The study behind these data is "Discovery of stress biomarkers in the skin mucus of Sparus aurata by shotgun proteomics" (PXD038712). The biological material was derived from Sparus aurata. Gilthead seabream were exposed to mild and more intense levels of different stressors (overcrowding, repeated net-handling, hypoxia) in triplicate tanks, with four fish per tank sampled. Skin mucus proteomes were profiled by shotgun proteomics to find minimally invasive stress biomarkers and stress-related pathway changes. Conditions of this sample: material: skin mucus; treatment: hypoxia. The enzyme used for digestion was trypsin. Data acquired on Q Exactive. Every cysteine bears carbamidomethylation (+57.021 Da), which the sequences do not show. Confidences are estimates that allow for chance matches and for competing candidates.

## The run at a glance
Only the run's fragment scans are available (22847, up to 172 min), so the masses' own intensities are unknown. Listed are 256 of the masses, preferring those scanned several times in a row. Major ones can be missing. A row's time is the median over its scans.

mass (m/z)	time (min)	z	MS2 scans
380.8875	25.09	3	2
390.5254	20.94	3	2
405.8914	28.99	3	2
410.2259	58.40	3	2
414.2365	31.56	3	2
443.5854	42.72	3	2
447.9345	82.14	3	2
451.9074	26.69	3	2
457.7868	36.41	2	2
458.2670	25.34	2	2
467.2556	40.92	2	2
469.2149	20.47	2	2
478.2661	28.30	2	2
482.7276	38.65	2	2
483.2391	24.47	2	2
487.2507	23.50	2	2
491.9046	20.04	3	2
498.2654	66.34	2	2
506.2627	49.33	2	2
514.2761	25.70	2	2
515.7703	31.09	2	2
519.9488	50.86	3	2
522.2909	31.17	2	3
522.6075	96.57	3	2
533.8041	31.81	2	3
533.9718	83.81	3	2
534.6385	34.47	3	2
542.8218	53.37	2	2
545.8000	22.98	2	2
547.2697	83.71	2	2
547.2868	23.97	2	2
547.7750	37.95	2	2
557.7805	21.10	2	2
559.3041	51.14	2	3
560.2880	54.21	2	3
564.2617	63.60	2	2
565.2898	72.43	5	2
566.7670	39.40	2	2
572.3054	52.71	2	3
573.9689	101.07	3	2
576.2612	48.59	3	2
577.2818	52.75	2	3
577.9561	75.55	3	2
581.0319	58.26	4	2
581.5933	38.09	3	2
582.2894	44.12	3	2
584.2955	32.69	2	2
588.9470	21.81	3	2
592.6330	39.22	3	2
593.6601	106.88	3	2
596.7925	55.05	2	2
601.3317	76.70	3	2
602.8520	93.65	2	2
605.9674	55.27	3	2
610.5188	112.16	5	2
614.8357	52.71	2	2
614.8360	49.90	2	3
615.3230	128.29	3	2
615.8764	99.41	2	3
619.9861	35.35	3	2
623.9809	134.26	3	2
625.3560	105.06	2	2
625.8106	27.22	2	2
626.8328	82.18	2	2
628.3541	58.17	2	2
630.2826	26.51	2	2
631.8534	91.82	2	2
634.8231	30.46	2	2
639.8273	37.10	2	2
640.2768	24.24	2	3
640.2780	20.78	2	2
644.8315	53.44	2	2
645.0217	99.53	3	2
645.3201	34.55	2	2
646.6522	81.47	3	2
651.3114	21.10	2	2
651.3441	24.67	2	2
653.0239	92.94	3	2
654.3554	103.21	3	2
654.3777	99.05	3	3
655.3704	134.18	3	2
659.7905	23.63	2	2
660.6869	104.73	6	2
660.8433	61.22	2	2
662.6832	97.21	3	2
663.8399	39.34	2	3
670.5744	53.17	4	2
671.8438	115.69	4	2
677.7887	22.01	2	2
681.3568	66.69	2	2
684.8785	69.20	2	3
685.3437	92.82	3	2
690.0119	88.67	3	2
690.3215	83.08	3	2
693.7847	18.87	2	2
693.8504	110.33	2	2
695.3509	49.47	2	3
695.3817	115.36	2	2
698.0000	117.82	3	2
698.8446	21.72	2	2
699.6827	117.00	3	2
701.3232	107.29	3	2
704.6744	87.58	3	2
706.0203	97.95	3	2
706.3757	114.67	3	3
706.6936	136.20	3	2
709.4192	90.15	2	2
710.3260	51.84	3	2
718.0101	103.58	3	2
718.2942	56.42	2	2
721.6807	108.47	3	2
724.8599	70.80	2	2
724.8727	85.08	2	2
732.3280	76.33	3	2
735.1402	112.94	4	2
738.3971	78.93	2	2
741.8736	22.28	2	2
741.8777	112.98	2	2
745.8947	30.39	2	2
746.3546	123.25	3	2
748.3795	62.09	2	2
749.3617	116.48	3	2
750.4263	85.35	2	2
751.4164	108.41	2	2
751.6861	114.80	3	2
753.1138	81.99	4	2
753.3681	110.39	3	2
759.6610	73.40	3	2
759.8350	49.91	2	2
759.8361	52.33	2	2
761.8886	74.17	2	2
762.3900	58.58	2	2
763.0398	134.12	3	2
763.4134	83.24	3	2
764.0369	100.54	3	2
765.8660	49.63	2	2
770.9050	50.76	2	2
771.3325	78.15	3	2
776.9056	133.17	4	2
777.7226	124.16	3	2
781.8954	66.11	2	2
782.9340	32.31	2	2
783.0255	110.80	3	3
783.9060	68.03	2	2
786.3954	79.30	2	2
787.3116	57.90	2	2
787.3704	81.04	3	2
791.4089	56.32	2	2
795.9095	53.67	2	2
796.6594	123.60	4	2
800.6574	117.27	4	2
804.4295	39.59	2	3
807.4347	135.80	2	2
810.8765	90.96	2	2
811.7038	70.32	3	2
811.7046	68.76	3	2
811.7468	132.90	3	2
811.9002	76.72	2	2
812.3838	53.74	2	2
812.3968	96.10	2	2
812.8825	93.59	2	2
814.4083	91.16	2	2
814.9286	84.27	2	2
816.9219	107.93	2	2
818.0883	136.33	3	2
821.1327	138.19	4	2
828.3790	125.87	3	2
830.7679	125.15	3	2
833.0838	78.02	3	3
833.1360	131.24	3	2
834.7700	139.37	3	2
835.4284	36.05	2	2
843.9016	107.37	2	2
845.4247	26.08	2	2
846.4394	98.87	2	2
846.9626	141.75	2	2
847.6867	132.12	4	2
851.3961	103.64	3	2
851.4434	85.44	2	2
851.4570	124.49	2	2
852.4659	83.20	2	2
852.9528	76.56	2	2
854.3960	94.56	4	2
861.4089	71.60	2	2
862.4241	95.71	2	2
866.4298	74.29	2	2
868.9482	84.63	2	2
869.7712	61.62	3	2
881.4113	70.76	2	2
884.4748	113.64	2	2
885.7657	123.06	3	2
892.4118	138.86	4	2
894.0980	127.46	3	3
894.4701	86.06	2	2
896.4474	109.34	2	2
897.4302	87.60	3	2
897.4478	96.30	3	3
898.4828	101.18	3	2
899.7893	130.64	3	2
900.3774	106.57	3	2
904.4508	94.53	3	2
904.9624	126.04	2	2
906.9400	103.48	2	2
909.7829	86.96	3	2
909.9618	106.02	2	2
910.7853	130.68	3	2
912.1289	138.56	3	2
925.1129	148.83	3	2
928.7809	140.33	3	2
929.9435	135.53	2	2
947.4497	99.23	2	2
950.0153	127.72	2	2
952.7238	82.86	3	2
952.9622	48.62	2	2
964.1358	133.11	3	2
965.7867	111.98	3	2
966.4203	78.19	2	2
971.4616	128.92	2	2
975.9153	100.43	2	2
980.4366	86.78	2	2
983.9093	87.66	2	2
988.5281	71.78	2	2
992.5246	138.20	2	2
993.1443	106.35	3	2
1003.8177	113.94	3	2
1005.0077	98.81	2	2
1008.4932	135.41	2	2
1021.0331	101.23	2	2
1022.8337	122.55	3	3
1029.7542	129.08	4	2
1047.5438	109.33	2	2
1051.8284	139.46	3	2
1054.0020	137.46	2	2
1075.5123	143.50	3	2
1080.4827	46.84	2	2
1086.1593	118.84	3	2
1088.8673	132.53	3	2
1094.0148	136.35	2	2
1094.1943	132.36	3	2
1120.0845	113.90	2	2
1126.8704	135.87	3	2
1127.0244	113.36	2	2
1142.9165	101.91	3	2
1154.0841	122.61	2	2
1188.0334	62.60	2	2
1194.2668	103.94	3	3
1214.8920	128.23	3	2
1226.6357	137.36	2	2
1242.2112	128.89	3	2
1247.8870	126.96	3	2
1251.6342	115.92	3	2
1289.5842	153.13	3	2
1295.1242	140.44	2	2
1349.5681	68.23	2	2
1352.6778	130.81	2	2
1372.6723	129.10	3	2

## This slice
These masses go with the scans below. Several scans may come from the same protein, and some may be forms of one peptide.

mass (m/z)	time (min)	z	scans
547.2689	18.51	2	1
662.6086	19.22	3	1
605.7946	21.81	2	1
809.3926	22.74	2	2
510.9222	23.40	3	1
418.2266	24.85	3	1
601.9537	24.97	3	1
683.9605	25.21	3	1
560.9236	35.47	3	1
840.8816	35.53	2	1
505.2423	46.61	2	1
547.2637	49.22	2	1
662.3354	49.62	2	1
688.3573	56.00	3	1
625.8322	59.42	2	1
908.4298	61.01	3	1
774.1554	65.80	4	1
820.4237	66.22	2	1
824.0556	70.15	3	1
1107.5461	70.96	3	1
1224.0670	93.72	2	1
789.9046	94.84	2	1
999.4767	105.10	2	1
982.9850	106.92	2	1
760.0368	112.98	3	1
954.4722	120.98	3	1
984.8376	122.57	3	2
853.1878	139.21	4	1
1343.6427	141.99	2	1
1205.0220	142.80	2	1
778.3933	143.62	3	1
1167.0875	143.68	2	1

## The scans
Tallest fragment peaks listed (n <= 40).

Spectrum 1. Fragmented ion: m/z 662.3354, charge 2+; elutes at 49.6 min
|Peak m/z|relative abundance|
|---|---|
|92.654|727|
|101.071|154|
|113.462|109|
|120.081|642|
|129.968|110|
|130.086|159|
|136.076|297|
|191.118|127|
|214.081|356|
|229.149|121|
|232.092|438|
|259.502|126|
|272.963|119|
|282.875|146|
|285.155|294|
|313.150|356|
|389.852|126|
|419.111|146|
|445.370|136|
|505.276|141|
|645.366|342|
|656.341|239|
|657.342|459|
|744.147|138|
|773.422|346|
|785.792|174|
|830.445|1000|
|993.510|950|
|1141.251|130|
Labelled peaks: {"645.366": "y7", "773.422": "y9 +GA", "830.445": "y10 +G", "993.510": "y11 +Y", "232.092": "b3 +SGS", "214.081": "b3-H2O", "313.150": "b4-H2O", "136.076": "imm(Y)"}
First choice: SGSVYGGAGGSGVRI
P(correct): 90%
Protein: Keratin, type I cytoskeletal 13-like (LOC115575999, A0A671WEC4) (or a close relative)

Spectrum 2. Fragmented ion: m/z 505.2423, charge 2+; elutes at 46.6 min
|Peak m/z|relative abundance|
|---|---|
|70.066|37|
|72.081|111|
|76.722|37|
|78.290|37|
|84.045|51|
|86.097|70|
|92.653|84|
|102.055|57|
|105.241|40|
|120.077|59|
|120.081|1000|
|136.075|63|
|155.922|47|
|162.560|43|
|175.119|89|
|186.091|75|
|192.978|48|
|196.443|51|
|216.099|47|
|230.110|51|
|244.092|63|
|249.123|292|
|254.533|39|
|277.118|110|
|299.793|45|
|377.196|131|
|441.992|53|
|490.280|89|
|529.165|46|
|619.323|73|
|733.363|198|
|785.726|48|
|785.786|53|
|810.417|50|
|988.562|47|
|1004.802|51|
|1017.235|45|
Labelled peaks: {"175.119": "y1 +R", "377.196": "y3 +AM", "490.280": "y4 +L", "619.323": "y5 +E", "733.363": "y6 +N", "277.118": "b2 +FE", "249.123": "a2", "216.099": "internal EN-CO", "244.092": "internal EN", "84.045": "imm(E-H2O)", "86.097": "imm(L/I)", "102.055": "imm(E)", "120.081": "imm(F)"}
First choice: FENELAMR
P(correct): 99%
Protein: Keratin, type I cytoskeletal 13-like (LOC115575999, A0A671WEC4) (or a close relative)

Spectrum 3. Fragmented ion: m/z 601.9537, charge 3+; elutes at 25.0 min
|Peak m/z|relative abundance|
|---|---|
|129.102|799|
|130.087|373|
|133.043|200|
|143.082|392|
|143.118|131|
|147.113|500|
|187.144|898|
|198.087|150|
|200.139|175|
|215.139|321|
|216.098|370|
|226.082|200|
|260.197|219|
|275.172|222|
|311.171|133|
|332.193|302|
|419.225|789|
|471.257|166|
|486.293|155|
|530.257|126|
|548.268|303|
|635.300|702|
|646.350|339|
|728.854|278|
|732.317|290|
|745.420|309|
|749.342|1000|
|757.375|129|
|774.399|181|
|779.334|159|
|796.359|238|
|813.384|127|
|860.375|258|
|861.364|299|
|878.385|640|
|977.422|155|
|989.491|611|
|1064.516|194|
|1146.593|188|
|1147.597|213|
Labelled peaks: {"147.113": "y1 +K", "275.172": "y3 +GA", "332.193": "y4 +G", "419.225": "y5 +S", "548.268": "y6 +E", "635.300": "y7 +S", "749.342": "y8 +N", "878.385": "y9 +E", "143.082": "b2 +AA", "471.257": "b5 +TNI", "813.384": "b9", "129.102": "y1-H2O", "130.087": "y1-NH3", "200.139": "y2-H2O", "530.257": "y6-H2O", "732.317": "y8-NH3", "860.375": "y9-H2O", "861.364": "y9-NH3", "796.359": "b9-NH3", "198.087": "internal TN-H2O", "216.098": "internal TN"}
First choice: AATNINNGGLENSESGGAK
P(correct): 99%
Protein: Amine oxidase (LOC115589981, A0A671U7Z9)

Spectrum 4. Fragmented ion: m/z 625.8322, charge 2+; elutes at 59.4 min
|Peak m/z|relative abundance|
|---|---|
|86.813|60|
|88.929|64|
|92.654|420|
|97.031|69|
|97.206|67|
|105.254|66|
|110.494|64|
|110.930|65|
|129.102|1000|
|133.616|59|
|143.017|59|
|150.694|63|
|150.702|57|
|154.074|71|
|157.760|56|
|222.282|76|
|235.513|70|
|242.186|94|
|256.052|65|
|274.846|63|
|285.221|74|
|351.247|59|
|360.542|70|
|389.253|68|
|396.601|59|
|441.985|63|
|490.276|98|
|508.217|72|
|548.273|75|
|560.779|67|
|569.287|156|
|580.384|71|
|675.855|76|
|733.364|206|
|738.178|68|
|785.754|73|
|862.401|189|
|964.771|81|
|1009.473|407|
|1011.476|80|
Labelled peaks: {"490.276": "y4", "733.364": "y6 +NE", "862.401": "y7 +E", "1009.473": "y8 +F", "569.287": "y9(2+) +K", "242.186": "b2 +LK", "389.253": "b3 +F", "560.779": "y9-NH3(2+)"}
First choice: LKFENELAMR
P(correct): 99%
Protein: Keratin, type I cytoskeletal 13-like (LOC115575999, A0A671WEC4) (or a close relative)

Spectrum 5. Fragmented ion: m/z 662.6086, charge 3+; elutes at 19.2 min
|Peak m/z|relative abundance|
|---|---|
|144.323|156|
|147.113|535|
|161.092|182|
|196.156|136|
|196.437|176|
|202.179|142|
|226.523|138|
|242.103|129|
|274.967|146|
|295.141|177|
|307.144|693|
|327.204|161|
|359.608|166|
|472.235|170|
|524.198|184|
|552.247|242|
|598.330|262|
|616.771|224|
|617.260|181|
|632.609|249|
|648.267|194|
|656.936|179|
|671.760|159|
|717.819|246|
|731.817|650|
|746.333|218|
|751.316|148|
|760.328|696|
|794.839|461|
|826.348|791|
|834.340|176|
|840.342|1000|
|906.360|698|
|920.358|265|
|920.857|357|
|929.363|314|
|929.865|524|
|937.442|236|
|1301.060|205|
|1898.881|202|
Labelled peaks: {"147.113": "y1 +K", "307.144": "y2 +C", "524.198": "y4 +GC", "472.235": "b8(2+)", "552.247": "b9(2+) +C", "616.771": "b10(2+) +E", "731.817": "b12(2+) +TE", "760.328": "b13(2+) +G", "840.342": "b14(2+) +C", "920.358": "b15(2+) +C", "834.340": "y13-NH3(2+)", "751.316": "b13-H2O(2+)", "656.936": "prec-NH3(3+)", "920.857": "b15(2+) M+1"}
First choice: [+42.0106]-ASTEARRECETEGCCK
P(correct): 90%
Protein: Methionine aminopeptidase (METAP1, A0A671WVP5)

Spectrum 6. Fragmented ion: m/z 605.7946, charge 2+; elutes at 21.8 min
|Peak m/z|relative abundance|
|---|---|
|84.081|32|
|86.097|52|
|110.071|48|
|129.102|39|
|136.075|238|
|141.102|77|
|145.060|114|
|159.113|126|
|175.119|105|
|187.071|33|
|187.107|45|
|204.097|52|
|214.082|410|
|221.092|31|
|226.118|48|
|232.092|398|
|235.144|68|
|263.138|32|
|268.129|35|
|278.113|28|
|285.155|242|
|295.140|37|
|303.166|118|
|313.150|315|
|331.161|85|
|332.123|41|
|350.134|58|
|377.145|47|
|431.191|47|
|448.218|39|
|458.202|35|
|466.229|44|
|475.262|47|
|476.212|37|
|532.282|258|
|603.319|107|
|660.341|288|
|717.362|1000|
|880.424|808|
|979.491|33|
Against scan 1, this peptide measures about 113.08 Da lighter. Recurring here: scan 1's b3. Shifted by that mass: that scan's y7 to 532.282 (y6 here), y9 to 660.341 (y8 here), y10 to 717.362 (y9 here), y11 to 880.424 (y10 here).
Labelled peaks: {"175.119": "y1 +R", "475.262": "y5", "532.282": "y6 +G", "603.319": "y7 +A", "660.341": "y8 +G", "717.362": "y9 +G", "880.424": "y10 +Y", "979.491": "y11 +V", "145.060": "b2 +SG", "232.092": "b3 +S", "331.161": "b4 +V", "214.082": "b3-H2O", "313.150": "b4-H2O", "476.212": "b5-H2O", "204.097": "a3", "303.166": "a4", "159.113": "internal SV-CO", "187.107": "internal SV", "221.092": "internal YG", "235.144": "internal VY-CO", "263.138": "internal VY", "278.113": "internal YGG", "136.075": "imm(Y)"}
First choice: SGSVYGGAGGSGVR
P(correct): 99%
Protein: Keratin, type I cytoskeletal 13-like (LOC115575999, A0A671WEC4) (or a close relative)

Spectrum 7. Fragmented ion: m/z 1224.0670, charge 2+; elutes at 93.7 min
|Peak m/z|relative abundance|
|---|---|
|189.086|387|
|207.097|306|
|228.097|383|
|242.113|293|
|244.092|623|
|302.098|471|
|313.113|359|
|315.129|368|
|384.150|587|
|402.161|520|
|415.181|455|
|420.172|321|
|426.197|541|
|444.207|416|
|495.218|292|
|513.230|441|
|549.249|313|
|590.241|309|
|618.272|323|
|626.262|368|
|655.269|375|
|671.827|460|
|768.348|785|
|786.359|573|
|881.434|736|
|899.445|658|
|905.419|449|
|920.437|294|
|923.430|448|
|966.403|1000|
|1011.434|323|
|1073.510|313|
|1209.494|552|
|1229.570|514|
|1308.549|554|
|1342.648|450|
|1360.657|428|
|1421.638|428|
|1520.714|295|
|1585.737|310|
Labelled peaks: {"207.097": "y2 +ST", "626.262": "y7", "786.359": "b9", "899.445": "b10 +I", "1073.510": "b12 +SS", "1360.657": "b15 +SSL", "189.086": "y2-H2O", "768.348": "b9-H2O", "881.434": "b10-H2O", "1229.570": "b14-H2O", "1342.648": "b15-H2O", "244.092": "internal GEG", "302.098": "internal DGE", "415.181": "internal LDGE"}
First choice: LLDGEGGGSISSSSLSSSSLSSSSAST
P(correct): 60%
Protein: Keratin, type I cytoskeletal 13-like (LOC115575999, A0A671WEC4) (or a close relative), if the peptide is right

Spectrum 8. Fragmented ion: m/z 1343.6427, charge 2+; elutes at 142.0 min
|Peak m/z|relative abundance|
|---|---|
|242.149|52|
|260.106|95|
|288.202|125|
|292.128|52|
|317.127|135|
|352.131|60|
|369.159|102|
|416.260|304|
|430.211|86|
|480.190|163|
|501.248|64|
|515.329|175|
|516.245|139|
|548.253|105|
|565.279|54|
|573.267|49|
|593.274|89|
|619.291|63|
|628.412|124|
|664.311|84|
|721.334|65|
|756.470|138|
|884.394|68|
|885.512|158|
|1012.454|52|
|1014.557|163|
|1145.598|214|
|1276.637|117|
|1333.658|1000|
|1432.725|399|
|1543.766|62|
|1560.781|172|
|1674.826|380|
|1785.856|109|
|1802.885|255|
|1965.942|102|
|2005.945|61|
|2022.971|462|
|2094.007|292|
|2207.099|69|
Labelled peaks: {"288.202": "y2 +LR", "416.260": "y3 +Q", "515.329": "y4 +V", "628.412": "y5 +L", "756.470": "y6 +Q", "885.512": "y7 +E", "1014.557": "y8 +E", "1145.598": "y9 +M", "1276.637": "y10 +M", "1333.658": "y11 +G", "1432.725": "y12 +V", "1560.781": "y13 +Q", "1674.826": "y14 +N", "1802.885": "y15 +Q", "1965.942": "y16 +Y", "2022.971": "y17 +G", "2094.007": "y18 +A", "2207.099": "y19 +L", "352.131": "b3 +YGM", "480.190": "b4 +Q", "593.274": "b5 +L", "664.311": "b6 +A", "721.334": "b7 +G", "884.394": "b8 +Y", "1012.454": "b9 +Q", "1543.766": "y13-NH3", "1785.856": "y15-NH3", "2005.945": "y17-NH3", "565.279": "a5", "242.149": "internal QL", "260.106": "internal MQ", "292.128": "internal YQ", "317.127": "internal GMQ", "430.211": "internal GMQL"}
First choice: YGMQLAGYQNQVGMMEEQLVQLR
P(correct): 99%
Protein: Keratin, type I cytoskeletal 13-like (LOC115575999, A0A671WEC4) (or a close relative)

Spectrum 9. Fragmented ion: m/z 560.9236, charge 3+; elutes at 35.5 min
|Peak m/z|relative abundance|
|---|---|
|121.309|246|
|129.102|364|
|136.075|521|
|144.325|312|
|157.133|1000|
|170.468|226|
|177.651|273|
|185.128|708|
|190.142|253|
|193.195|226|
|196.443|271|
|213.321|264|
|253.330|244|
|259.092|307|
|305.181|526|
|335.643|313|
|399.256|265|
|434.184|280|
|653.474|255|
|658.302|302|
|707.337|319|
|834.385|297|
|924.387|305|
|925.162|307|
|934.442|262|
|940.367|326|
Labelled peaks: {"305.181": "y3 +TGK", "707.337": "y6 +CLE", "434.184": "y7(2+) +C", "924.387": "y8 +G", "658.302": "b6", "129.102": "y1-H2O"}
First choice: GKDVEEVGCCLETGK
P(correct): 90%
Protein: GDP-mannose 4,6 dehydratase (GMDS, A0A671VVN5)

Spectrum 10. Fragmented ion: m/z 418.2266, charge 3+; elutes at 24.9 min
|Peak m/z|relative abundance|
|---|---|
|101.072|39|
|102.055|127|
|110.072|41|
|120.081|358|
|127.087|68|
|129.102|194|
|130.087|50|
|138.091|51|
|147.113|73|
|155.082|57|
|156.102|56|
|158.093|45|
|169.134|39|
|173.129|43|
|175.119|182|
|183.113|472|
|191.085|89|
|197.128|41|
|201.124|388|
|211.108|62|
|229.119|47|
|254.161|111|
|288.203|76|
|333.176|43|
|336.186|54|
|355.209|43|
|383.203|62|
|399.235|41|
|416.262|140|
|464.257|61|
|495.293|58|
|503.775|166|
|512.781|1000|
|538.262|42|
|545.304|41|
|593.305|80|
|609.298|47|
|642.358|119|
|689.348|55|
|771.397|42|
Labelled peaks: {"175.119": "y1 +R", "288.203": "y2 +L", "416.262": "y3 +Q", "545.304": "y4 +E", "642.358": "y5 +P", "771.397": "y6 +E", "464.257": "y7(2+) +R", "512.781": "y8(2+) +P", "229.119": "b2 +EV", "158.093": "y1-NH3", "399.235": "y3-NH3", "503.775": "y8-H2O(2+)", "211.108": "b2-H2O", "593.305": "b5-H2O", "102.055": "a1", "201.124": "a2", "169.134": "internal VP-CO", "197.128": "internal VP", "254.161": "internal PR", "383.203": "internal PRE", "609.298": "internal PREPE", "101.072": "imm(Q)"}
First choice: EVPREPEQLR
P(correct): 99%
Protein: Heterogeneous nuclear ribonucleoprotein A1b (HNRNPA1L2, A0A671X7L2)

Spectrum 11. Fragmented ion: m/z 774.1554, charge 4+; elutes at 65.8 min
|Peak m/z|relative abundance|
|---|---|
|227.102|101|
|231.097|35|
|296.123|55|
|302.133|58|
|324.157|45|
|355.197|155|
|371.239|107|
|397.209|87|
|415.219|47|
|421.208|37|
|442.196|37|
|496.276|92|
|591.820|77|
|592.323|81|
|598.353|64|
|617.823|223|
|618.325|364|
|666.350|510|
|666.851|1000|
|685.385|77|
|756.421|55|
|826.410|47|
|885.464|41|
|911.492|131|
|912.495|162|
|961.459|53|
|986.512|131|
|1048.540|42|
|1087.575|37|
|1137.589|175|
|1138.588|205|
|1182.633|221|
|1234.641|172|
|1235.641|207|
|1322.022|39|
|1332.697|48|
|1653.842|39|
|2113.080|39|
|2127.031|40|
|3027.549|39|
Labelled peaks: {"598.353": "y5", "685.385": "y6 +S", "756.421": "y7 +A", "885.464": "y8 +E", "986.512": "y9 +T", "1182.633": "y11 +PV", "591.820": "y11(2+)", "1653.842": "y16", "415.219": "b4", "397.209": "b4-H2O", "496.276": "b5-H2O", "592.323": "y11(2+) M+1"}
First choice: LAETVLATEASPEKPAATMPVTEASPEKPK
P(correct): 90%
Protein: 2',3'-cyclic-nucleotide 3'-phosphodiesterase (cnp, A0A671XM69)
Another precursor seems to contribute: DTPPPEPQLSDVPR (2+), giving y3 371.239, y8 911.492, y10 1137.589, y11 1234.641

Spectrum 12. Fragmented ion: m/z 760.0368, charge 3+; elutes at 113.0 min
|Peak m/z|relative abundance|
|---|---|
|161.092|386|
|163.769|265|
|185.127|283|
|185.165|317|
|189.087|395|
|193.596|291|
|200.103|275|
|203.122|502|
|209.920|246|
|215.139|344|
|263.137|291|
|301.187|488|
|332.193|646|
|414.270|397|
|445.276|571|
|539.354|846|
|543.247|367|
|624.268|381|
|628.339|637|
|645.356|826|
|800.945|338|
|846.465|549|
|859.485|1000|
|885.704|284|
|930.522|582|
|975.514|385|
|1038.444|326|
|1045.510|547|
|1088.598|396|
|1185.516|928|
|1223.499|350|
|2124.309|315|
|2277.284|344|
Labelled peaks: {"332.193": "y3 +QGK", "445.276": "y4 +L", "645.356": "y6 +AE", "859.485": "y8 +TI", "930.522": "y9 +A", "1045.510": "y19(2+)", "189.087": "b2 +TS", "1038.444": "b10", "1185.516": "b11 +F", "161.092": "a2", "185.127": "internal IA", "215.139": "internal TI", "543.247": "internal PSSRD"}
First choice: TSPSSRDYSGFYATIAELQGK
P(correct): 90%
Protein: Keratin, type I cytoskeletal 13-like (LOC115575999, A0A671WEC4) (or a close relative)

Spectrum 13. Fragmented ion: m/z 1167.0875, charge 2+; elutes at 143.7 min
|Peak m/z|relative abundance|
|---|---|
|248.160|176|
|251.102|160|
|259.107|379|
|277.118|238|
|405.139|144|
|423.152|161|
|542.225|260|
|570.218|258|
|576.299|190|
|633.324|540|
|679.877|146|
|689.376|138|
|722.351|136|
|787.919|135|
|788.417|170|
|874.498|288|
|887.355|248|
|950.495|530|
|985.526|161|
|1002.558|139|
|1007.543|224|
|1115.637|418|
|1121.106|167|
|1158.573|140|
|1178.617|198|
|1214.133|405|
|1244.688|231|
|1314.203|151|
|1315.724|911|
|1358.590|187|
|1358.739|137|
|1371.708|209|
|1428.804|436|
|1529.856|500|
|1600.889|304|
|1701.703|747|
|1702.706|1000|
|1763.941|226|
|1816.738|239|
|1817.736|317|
Labelled peaks: {"248.160": "y2 +TK", "576.299": "y5 +QEA", "689.376": "y6 +I", "874.498": "y8 +GK", "1002.558": "y9 +Q", "1115.637": "y10 +L", "1244.688": "y11 +E", "1315.724": "y12 +A", "1428.804": "y13 +I", "1529.856": "y14 +T", "1600.889": "y15 +A", "1763.941": "y16 +Y", "423.152": "b4", "570.218": "b5 +F", "985.526": "y9-NH3", "405.139": "b4-H2O", "887.355": "b8-H2O", "251.102": "a2", "542.225": "a5", "1158.573": "prec-NH3(2+)"}
First choice: DYSGFYATIAELQGKIQEATK
P(correct): 99%
Protein: Keratin, type I cytoskeletal 13-like (LOC115575999, A0A671WEC4) (or a close relative)

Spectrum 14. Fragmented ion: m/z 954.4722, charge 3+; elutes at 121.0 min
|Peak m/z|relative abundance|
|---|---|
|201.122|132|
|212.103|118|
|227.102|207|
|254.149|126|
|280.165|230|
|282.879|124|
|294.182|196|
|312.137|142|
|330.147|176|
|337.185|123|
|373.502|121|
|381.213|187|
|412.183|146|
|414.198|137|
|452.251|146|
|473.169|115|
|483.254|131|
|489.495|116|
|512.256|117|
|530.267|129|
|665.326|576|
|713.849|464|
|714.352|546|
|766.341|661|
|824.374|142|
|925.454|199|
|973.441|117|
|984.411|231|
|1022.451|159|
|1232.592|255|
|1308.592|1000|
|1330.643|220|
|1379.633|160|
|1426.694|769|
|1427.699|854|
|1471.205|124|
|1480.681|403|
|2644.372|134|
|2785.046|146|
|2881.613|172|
Labelled peaks: {"1022.451": "y9", "1232.592": "y11 +PL", "665.326": "y12(2+) +P", "1426.694": "y13 +P", "713.849": "y13(2+)", "414.198": "b4", "925.454": "b9", "201.122": "a2", "254.149": "internal GVP", "294.182": "internal VPP", "412.183": "internal PEGGA", "714.352": "y13(2+) M+1", "1427.699": "y13 M+1"}
First choice: EVQGVPDTVPEGGAVPPPLDSAWAESTR
P(correct): 60%
Protein: COP9 signalosome complex subunit 1 (GPS1, A0A671VGP9), if the peptide is right

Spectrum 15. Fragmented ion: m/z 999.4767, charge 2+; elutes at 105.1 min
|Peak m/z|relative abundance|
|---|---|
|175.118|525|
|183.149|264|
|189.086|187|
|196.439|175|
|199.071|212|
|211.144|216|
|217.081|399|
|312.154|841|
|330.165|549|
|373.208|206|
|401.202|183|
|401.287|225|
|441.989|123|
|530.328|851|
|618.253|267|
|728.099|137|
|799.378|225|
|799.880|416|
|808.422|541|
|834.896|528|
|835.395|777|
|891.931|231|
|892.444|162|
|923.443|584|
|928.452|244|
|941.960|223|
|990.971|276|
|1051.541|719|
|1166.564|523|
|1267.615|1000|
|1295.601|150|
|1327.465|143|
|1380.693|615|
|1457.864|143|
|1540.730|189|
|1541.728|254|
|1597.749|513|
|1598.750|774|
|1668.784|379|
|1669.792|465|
Labelled peaks: {"175.118": "y1 +R", "401.287": "y3 +LL", "530.328": "y4 +E", "808.422": "y6 +YD", "923.443": "y7 +D", "1051.541": "y8 +K", "1166.564": "y9 +D", "1267.615": "y10 +T", "1380.693": "y11 +L", "1540.730": "y12 +C", "1597.749": "y13 +G", "799.378": "y13(2+)", "1668.784": "y14 +A", "834.896": "y14(2+)", "941.960": "y16(2+) +TL", "217.081": "b2 +DT", "330.165": "b3 +L", "401.202": "b4 +A", "618.253": "b6 +GC", "199.071": "b2-H2O", "312.154": "b3-H2O", "189.086": "a2", "373.208": "a4", "990.971": "prec-NH3(2+)", "799.880": "y13(2+) M+1", "835.395": "y14(2+) M+1", "1541.728": "y12 M+1", "1598.750": "y13 M+1", "1669.792": "y14 M+1"}
First choice: DTLAGCLTDKDYDELLR
P(correct): 99%
Protein: Amine oxidase (LOC115589981, A0A671U7Z9)

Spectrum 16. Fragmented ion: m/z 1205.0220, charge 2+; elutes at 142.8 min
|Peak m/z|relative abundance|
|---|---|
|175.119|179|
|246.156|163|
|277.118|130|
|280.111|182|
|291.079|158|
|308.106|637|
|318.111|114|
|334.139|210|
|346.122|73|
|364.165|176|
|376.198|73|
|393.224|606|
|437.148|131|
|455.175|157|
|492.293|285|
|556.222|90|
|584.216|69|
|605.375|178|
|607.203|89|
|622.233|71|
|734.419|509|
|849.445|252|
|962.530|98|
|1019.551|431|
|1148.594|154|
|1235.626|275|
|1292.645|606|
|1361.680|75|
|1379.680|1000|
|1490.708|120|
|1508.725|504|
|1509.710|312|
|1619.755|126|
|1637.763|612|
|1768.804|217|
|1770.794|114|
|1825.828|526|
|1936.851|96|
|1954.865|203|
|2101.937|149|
Labelled peaks: {"175.119": "y1 +R", "246.156": "y2 +A", "393.224": "y3 +F", "492.293": "y4 +V", "605.375": "y5 +L", "734.419": "y6 +E", "849.445": "y7 +D", "962.530": "y8 +L", "1019.551": "y9 +G", "1148.594": "y10 +E", "1235.626": "y11 +S", "1292.645": "y12 +G", "1379.680": "y13 +S", "1508.725": "y14 +E", "1637.763": "y15 +E", "1768.804": "y16 +M", "1825.828": "y17 +G", "1954.865": "y18 +E", "2101.937": "y19 +F", "308.106": "b2 +FC", "455.175": "b3 +F", "584.216": "b4 +E", "376.198": "y3-NH3", "1361.680": "y13-H2O", "1490.708": "y14-H2O", "1619.755": "y15-H2O", "1936.851": "y18-H2O", "280.111": "a2", "556.222": "a4", "277.118": "internal FE", "318.111": "internal EGM", "334.139": "internal FEG", "346.122": "internal EES", "437.148": "internal CFE"}
First choice: FCFEGMEESGSEGLDELVFAR
P(correct): 99%
Protein: Cytosolic non-specific dipeptidase (CNDP2, A0A671W6L7)

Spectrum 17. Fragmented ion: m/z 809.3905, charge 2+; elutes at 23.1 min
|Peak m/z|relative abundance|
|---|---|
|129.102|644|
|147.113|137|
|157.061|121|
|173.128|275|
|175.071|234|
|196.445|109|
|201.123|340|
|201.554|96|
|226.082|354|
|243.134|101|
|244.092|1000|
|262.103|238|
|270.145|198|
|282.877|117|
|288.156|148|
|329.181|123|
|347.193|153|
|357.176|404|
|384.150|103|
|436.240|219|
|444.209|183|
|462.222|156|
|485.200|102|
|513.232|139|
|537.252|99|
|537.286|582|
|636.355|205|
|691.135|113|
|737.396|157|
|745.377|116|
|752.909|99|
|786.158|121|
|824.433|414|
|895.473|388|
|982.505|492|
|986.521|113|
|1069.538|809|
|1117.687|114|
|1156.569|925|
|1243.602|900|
Labelled peaks: {"147.113": "y1 +K", "436.240": "y4 +STT", "537.286": "y5 +T", "636.355": "y6 +V", "737.396": "y7 +T", "824.433": "y8 +S", "895.473": "y9 +A", "982.505": "y10 +S", "1069.538": "y11 +S", "1156.569": "y12 +S", "1243.602": "y13 +S", "175.071": "b2 +SS", "262.103": "b3 +S", "462.222": "b5 +LS", "129.102": "y1-H2O", "157.061": "b2-H2O", "244.092": "b3-H2O", "357.176": "b4-H2O", "444.209": "b5-H2O", "173.128": "internal SL-CO", "201.123": "internal SL", "270.145": "internal SSL-H2O", "288.156": "internal SSL"}
First choice: SSSLSSSSASTVTSTTK
P(correct): 99%
Protein: Keratin, type I cytoskeletal 13-like (LOC115575999, A0A671WEC4) (or a close relative)

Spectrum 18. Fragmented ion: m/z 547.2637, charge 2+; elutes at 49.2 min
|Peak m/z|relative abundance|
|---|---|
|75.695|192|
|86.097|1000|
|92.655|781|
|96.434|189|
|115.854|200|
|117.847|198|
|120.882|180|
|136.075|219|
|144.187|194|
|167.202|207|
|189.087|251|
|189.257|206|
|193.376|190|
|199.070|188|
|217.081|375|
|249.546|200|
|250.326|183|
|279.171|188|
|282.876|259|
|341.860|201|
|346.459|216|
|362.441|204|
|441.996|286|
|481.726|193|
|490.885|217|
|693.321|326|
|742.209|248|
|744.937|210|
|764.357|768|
Relative to scan 15, the neutral mass is about 904.43 Da lighter. Recurring here: scan 15's b2. Shifted by that mass: that scan's y13 to 693.321 (y6 here), y14 to 764.357 (y7 here).
Labelled peaks: {"693.321": "y6", "764.357": "y7 +A", "217.081": "b2 +DT", "199.070": "b2-H2O", "189.087": "a2", "86.097": "imm(L/I)"}
First choice: DTLAGCLTDK
P(correct): 90%
Protein: Amine oxidase (LOC115589981, A0A671U7Z9)

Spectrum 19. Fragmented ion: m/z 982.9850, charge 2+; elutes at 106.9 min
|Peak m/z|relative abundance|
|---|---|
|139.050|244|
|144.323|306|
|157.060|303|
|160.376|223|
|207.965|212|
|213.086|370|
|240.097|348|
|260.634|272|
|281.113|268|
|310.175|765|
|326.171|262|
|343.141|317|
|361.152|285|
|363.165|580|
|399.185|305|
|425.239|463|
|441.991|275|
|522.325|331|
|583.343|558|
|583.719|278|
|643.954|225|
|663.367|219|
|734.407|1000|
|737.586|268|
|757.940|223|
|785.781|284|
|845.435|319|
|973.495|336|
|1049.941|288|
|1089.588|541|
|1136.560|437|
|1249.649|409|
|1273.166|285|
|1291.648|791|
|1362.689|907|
Labelled peaks: {"310.175": "y2 +YK", "522.325": "y4 +LV", "734.407": "y6 +PD", "1089.588": "y9 +LNQ", "1291.648": "y11 +SD", "1362.689": "y12 +A", "845.435": "y7-NH3", "326.171": "internal PDL", "343.141": "internal LCS-H2O", "361.152": "internal LCS", "425.239": "internal PDLV"}
First choice: ELCSLASDLNQPDLVYK
P(correct): 90%
Protein: Ecm29 proteasome adaptor and scaffold (ECPAS, A0A671YKB3)

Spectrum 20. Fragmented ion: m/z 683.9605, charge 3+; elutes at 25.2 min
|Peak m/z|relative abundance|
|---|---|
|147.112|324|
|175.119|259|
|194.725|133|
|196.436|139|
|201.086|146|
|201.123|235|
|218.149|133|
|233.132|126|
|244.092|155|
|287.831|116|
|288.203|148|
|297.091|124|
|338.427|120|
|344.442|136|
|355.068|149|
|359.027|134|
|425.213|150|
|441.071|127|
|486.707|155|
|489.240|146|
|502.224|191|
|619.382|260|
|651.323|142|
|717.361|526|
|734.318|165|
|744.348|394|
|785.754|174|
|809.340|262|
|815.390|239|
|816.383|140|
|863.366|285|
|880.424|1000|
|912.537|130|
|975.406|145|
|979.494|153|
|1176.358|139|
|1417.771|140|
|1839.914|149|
Labelled peaks: {"147.112": "y1 +K", "218.149": "y2 +A", "734.318": "y6", "863.366": "y7 +E", "502.224": "b4", "744.348": "b6 +LE", "815.390": "b7 +A", "201.123": "y2-NH3"}
First choice: SREELEAEDQEEEEEAK
P(correct): 90%
Protein: UTP3 small subunit processome component (utp3, A0A671WC09)

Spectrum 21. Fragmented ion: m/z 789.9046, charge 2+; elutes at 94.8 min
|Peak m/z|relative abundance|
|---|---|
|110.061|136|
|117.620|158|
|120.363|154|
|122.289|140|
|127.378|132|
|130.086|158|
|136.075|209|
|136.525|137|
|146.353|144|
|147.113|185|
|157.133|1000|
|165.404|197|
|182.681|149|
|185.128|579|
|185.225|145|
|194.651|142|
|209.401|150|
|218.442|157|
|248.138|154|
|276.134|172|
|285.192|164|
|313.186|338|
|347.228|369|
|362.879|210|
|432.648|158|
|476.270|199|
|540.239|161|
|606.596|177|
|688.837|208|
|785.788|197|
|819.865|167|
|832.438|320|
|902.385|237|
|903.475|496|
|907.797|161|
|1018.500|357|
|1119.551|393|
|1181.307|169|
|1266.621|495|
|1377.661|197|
Labelled peaks: {"147.113": "y1 +K", "347.228": "y3 +SL", "476.270": "y4 +E", "832.438": "y7 +DQL", "903.475": "y8 +A", "1018.500": "y9 +D", "1119.551": "y10 +T", "1266.621": "y11 +F", "185.128": "b2 +AI", "313.186": "b3 +Q", "130.086": "y1-NH3", "1377.661": "y12-NH3", "688.837": "y12-H2O(2+)", "157.133": "a2", "285.192": "a3", "248.138": "internal QF-CO", "276.134": "internal QF"}
First choice: AIQFTDADQLESLK
P(correct): 99%
Protein: COP9 signalosome complex subunit 4 (COPS4, A0A671WM11)

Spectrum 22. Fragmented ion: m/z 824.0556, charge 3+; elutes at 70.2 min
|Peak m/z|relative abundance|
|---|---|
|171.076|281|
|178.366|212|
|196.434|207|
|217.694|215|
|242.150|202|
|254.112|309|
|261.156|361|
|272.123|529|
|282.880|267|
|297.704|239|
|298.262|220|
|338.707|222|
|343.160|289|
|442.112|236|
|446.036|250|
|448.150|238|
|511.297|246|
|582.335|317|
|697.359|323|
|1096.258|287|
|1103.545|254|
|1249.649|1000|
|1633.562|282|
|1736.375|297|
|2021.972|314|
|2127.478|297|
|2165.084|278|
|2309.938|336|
Labelled peaks: {"261.156": "y2 +NK", "511.297": "y4 +HL", "582.335": "y5 +A", "697.359": "y6 +D", "1249.649": "y11", "171.076": "b2-H2O", "272.123": "b3-H2O", "343.160": "b4-H2O", "448.150": "internal DATC"}
First choice: STTAADATCDINPDLQVDAHLNK
P(correct): 60%
Protein: Ubiquitin-like modifier-activating enzyme 6 (UBA6, A0A671UDF8), if the peptide is right

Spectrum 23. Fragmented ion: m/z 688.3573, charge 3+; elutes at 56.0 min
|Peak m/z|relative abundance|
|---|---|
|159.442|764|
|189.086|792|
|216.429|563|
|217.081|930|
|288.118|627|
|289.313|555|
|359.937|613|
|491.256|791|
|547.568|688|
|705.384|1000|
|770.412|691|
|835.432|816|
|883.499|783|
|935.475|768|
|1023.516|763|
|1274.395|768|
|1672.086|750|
Labelled peaks: {"491.256": "y4", "705.384": "y6 +TL", "935.475": "y8 +TE", "217.081": "b2 +SE", "288.118": "b3 +A", "189.086": "a2"}
First choice: SEALNKEVAVSTETLQTSR
P(correct): 90%
Protein: Keratin, type I cytoskeletal 13-like (LOC115575999, A0A671WEC4) (or a close relative)

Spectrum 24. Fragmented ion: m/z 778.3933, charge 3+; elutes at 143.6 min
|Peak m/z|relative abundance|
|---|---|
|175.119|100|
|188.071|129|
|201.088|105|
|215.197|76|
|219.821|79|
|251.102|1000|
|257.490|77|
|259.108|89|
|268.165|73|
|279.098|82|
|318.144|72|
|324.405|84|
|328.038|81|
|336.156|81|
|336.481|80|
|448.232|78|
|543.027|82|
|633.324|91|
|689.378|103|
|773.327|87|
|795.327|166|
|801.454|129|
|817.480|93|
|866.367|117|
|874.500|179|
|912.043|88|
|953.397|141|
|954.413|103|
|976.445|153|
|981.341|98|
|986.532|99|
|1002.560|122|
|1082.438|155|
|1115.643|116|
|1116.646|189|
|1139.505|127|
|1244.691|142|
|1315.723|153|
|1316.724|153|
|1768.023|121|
The same neutral mass as scan 13, in a different charge state and at about the same time. The peaks in common include that scan's y6, y8, y9, y10, y11 and y12.
Labelled peaks: {"689.378": "y6", "817.480": "y7 +K", "874.500": "y8 +G", "1002.560": "y9 +Q", "1115.643": "y10 +L", "1244.691": "y11 +E", "1315.723": "y12 +A", "279.098": "b2 +DY", "251.102": "a2", "318.144": "internal YAT-H2O", "336.156": "internal YAT", "1316.724": "y12 M+1"}
First choice: DYSGFYATIAELQGKIQEATK
P(correct): 90%
Protein: Keratin, type I cytoskeletal 13-like (LOC115575999, A0A671WEC4) (or a close relative)

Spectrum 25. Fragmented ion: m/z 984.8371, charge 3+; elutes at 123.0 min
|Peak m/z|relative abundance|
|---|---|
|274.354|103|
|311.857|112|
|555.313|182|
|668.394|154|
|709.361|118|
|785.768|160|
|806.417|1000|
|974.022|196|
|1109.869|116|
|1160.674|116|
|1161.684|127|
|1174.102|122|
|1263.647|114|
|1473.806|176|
Labelled peaks: {"709.361": "y6", "806.417": "y7 +P", "1160.674": "y10 +LKI", "1473.806": "y13 +PTD", "555.313": "internal PTDLK", "668.394": "internal PTDLKI", "1161.684": "y10 M+1"}
First choice: TITEYATEVWGVEPTDLKIPPPNEPR
P(correct): 60%
Protein: Alpha-1,4 glucan phosphorylase (PYGL, A0A671WEA0), if the peptide is right

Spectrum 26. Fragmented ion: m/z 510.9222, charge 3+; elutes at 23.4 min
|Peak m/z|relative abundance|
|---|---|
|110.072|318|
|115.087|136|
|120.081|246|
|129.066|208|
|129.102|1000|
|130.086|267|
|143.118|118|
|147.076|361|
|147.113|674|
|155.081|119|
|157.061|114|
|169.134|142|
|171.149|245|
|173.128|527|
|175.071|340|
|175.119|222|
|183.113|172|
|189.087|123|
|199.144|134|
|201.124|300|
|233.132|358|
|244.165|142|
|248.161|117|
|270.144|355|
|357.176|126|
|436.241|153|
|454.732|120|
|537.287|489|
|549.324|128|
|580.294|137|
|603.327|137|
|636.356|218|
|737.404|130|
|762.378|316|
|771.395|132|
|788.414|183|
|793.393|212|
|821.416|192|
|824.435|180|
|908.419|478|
Relative to scan 17, this peptide measures about 87.02 Da lighter. Recurring here: scan 17's b2, y1, y4, y5, y6, y7 and y8.
Labelled peaks: {"147.113": "y1 +K", "248.161": "y2 +T", "436.241": "y4 +ST", "537.287": "y5 +T", "636.356": "y6 +V", "737.404": "y7 +T", "824.435": "y8 +S", "175.071": "b2 +SS", "129.102": "y1-H2O", "130.086": "y1-NH3", "157.061": "b2-H2O", "270.144": "b3-H2O", "357.176": "b4-H2O", "147.076": "a2"}
First choice: SSLSSSSASTVTSTTK
P(correct): 99%
Protein: Keratin, type I cytoskeletal 13-like (LOC115575999, A0A671WEC4) (or a close relative)

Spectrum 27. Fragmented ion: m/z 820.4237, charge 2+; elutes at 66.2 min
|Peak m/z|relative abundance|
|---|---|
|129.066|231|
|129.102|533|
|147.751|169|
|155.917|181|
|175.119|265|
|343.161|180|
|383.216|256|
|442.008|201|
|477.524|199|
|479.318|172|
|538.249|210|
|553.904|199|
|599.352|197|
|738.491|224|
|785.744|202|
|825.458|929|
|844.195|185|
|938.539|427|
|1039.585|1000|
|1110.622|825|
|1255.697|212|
Labelled peaks: {"175.119": "y1 +R", "383.216": "y3 +AH", "825.458": "y7", "938.539": "y8 +I", "1039.585": "y9 +T", "1110.622": "y10 +A", "129.066": "b2 +GA"}
First choice: GAGTNEATITEVLAHR
P(correct): 90%
Protein: Annexin (ANXA4, A0A671WMU2)

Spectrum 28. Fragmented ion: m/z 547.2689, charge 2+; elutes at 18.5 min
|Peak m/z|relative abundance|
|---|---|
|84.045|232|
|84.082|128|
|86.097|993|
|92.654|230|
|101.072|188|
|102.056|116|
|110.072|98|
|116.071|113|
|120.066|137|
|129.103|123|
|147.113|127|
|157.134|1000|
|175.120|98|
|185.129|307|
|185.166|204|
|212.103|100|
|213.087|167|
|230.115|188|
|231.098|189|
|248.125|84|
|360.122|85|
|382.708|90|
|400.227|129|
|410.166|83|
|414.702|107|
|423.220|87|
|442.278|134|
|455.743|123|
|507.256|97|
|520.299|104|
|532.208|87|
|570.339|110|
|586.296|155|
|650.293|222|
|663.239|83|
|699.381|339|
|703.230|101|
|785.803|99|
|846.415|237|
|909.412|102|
Labelled peaks: {"120.066": "y1 +T", "248.125": "y2 +Q", "909.412": "y7", "185.129": "b2 +AL", "442.278": "b4 +TR", "570.339": "b5 +Q", "699.381": "b6 +E", "846.415": "b7 +M[+15.9949]", "102.056": "y1-H2O", "230.115": "y2-H2O", "231.098": "y2-NH3", "414.702": "b7-H2O(2+)", "157.134": "a2", "84.045": "imm(E-H2O)", "86.097": "imm(L/I)", "101.072": "imm(Q)"}
First choice: ALTRQEM[+15.9949]QT
P(correct): 99%
Protein: Heterogeneous nuclear ribonucleoprotein A1b (HNRNPA1L2, A0A671X7L2)

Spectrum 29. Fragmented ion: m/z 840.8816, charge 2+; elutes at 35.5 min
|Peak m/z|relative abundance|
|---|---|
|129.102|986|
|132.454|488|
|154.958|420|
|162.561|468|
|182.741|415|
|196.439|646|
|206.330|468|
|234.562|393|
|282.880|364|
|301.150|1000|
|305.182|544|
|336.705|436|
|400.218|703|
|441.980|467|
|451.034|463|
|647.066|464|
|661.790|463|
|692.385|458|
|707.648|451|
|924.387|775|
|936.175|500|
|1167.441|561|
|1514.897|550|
Labelled peaks: {"305.182": "y3 +TGK", "924.387": "y8", "301.150": "b3 +GKD", "400.218": "b4 +V", "129.102": "y1-H2O"}
First choice: GKDVEEVGCCLETGK
P(correct): 90%
Protein: GDP-mannose 4,6 dehydratase (GMDS, A0A671VVN5)

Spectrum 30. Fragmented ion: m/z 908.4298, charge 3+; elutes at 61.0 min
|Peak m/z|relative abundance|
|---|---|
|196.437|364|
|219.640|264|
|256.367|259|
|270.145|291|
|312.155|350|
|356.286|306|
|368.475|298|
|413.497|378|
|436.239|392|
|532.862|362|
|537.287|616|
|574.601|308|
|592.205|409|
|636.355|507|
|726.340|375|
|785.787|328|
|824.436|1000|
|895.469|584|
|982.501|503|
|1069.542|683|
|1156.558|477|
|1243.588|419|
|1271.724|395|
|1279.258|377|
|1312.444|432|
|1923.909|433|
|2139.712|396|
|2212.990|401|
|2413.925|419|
Compared with scan 17, this peptide measures about 1105.50 Da heavier. Shared peaks include that scan's y5, y6, y8, y9, y10, y11, y12 and y13.
Labelled peaks: {"436.239": "y4", "537.287": "y5 +T", "636.355": "y6 +V", "824.436": "y8 +ST", "895.469": "y9 +A", "982.501": "y10 +S", "1069.542": "y11 +S", "1156.558": "y12 +S", "1243.588": "y13 +S"}
First choice: GEGGGSISSSSLSSSSLSSSSASTVTSTTK
P(correct): 90%
Protein: Keratin, type I cytoskeletal 13-like (LOC115575999, A0A671WEC4) (or a close relative)

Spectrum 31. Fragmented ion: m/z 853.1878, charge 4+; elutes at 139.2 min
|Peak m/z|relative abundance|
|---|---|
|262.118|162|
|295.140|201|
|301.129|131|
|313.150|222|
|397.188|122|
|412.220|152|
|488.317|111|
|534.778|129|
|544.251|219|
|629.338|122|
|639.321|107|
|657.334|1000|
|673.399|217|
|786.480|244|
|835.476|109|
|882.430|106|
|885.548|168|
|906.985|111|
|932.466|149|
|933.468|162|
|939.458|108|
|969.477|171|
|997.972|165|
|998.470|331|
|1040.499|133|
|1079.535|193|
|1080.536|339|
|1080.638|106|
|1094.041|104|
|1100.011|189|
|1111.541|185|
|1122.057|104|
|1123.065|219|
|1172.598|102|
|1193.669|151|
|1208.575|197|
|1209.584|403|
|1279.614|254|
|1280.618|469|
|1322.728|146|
Labelled peaks: {"673.399": "y6", "786.480": "y7 +L", "885.548": "y8 +V", "1193.669": "y11 +NGH", "1122.057": "y20(2+)", "301.129": "b2 +HY", "544.251": "b5 +TAA", "657.334": "b6 +I", "969.477": "b9 +PTN", "534.778": "b10(2+) +V", "639.321": "b6-H2O", "629.338": "a6", "295.140": "internal PTN-H2O", "313.150": "internal PTN", "412.220": "internal PTNV"}
First choice: HYTAAIPTNVVGPYDNFNIENGHVLSALINR
P(correct): 90%
Protein: GDP-L-fucose synthase (GFUS, A0A671UWY8)
Another precursor seems to contribute: GFGYAEFDDVDSLLR (2+), giving b3 262.118, y4 488.317, y8 932.466, y9 1079.535, y10 1208.575, y11 1279.614

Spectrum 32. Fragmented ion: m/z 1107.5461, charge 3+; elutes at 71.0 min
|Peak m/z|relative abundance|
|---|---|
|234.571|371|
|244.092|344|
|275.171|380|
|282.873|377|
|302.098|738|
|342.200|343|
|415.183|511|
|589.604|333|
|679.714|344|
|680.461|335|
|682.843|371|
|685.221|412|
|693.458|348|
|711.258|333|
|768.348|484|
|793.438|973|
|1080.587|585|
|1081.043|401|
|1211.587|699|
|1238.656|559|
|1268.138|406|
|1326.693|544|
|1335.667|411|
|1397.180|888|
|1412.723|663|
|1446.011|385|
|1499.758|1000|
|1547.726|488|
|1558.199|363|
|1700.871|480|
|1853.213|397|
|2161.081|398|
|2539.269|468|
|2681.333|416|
Labelled peaks: {"275.171": "y2 +QK", "793.438": "y7", "1080.587": "y10 +STV", "1238.656": "y12 +SA", "1412.723": "y14 +SS", "1499.758": "y15 +S", "2161.081": "y22", "1081.043": "y22(2+)", "1211.587": "y25(2+) +SSS", "1268.138": "y26(2+) +I", "1397.180": "y30(2+)", "1547.726": "y33(2+) +DGE", "342.200": "b3 +LLD", "768.348": "b9-H2O", "244.092": "internal GEG", "302.098": "internal DGE", "415.183": "internal LDGE"}
First choice: LLDGEGGGSISSSSLSSSSLSSSSASTVTSTTKQK
P(correct): 90%
Protein: Keratin, type I cytoskeletal 13-like (LOC115575999, A0A671WEC4) (or a close relative)

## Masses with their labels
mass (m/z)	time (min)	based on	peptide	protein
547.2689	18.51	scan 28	ALTRQEM[+15.9949]QT	HNRNPA1L2
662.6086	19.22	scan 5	[+42.0106]-ASTEARRECETEGCCK	METAP1
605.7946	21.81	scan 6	SGSVYGGAGGSGVR	Keratin, type I cytoskeletal 13-like (A0A671WEC4) (or a close relative)
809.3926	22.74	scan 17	SSSLSSSSASTVTSTTK	Keratin, type I cytoskeletal 13-like (A0A671WEC4) (or a close relative)
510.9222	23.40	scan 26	SSLSSSSASTVTSTTK	Keratin, type I cytoskeletal 13-like (A0A671WEC4) (or a close relative)
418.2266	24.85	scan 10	EVPREPEQLR	HNRNPA1L2
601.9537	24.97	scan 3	AATNINNGGLENSESGGAK	Amine oxidase (A0A671U7Z9)
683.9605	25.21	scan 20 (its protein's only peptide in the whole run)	SREELEAEDQEEEEEAK	utp3 (rests on one peptide)
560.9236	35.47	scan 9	GKDVEEVGCCLETGK	GMDS
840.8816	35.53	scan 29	GKDVEEVGCCLETGK	GMDS
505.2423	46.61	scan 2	FENELAMR	Keratin, type I cytoskeletal 13-like (A0A671WEC4) (or a close relative)
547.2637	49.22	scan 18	DTLAGCLTDK	Amine oxidase (A0A671U7Z9)
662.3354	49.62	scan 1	SGSVYGGAGGSGVRI	Keratin, type I cytoskeletal 13-like (A0A671WEC4) (or a close relative)
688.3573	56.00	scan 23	SEALNKEVAVSTETLQTSR	Keratin, type I cytoskeletal 13-like (A0A671WEC4) (or a close relative)
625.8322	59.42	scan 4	LKFENELAMR	Keratin, type I cytoskeletal 13-like (A0A671WEC4) (or a close relative)
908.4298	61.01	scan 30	GEGGGSISSSSLSSSSLSSSSASTVTSTTK	Keratin, type I cytoskeletal 13-like (A0A671WEC4) (or a close relative)
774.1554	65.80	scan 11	LAETVLATEASPEKPAATMPVTEASPEKPK	cnp
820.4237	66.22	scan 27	GAGTNEATITEVLAHR	ANXA4
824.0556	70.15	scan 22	STTAADATCDINPDLQVDAHLNK (uncertain)	UBA6, if the peptide is right
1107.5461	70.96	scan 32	LLDGEGGGSISSSSLSSSSLSSSSASTVTSTTKQK	Keratin, type I cytoskeletal 13-like (A0A671WEC4) (or a close relative)
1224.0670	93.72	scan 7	LLDGEGGGSISSSSLSSSSLSSSSAST (uncertain)	Keratin, type I cytoskeletal 13-like (A0A671WEC4) (or a close relative), if the peptide is right
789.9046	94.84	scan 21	AIQFTDADQLESLK	COPS4
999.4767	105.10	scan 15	DTLAGCLTDKDYDELLR	Amine oxidase (A0A671U7Z9)
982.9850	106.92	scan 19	ELCSLASDLNQPDLVYK	ECPAS
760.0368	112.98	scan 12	TSPSSRDYSGFYATIAELQGK	Keratin, type I cytoskeletal 13-like (A0A671WEC4) (or a close relative)
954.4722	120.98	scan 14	EVQGVPDTVPEGGAVPPPLDSAWAESTR (uncertain)	GPS1, if the peptide is right
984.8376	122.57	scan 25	TITEYATEVWGVEPTDLKIPPPNEPR (uncertain)	PYGL, if the peptide is right
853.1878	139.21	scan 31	HYTAAIPTNVVGPYDNFNIENGHVLSALINR	GFUS
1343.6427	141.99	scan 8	YGMQLAGYQNQVGMMEEQLVQLR	Keratin, type I cytoskeletal 13-like (A0A671WEC4) (or a close relative)
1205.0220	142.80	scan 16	FCFEGMEESGSEGLDELVFAR	CNDP2
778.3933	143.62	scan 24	DYSGFYATIAELQGKIQEATK	Keratin, type I cytoskeletal 13-like (A0A671WEC4) (or a close relative)
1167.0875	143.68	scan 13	DYSGFYATIAELQGKIQEATK	Keratin, type I cytoskeletal 13-like (A0A671WEC4) (or a close relative)

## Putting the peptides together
- Scans 1, 2, 4, 6, 8, 12, 13, 17, 23, 24, 26, 30 and 32: 12 peptides of Keratin, type I cytoskeletal 13-like (LOC115575999, A0A671WEC4). These scans cover residues 23-37, 139-165, 186-195, 294-312, 350-372 and 402-436 of its 461 residues. Scan 7 may belong here too.
- Scans 3, 15 and 18: 3 peptides of Amine oxidase (LOC115589981, A0A671U7Z9). These scans cover residues 46-62 and 519-537 of its 542 residues.
- Scans 10 and 28: 2 peptides of Heterogeneous nuclear ribonucleoprotein A1b (HNRNPA1L2, A0A671X7L2). These scans cover residues 4-13 and 179-187 of its 344 residues.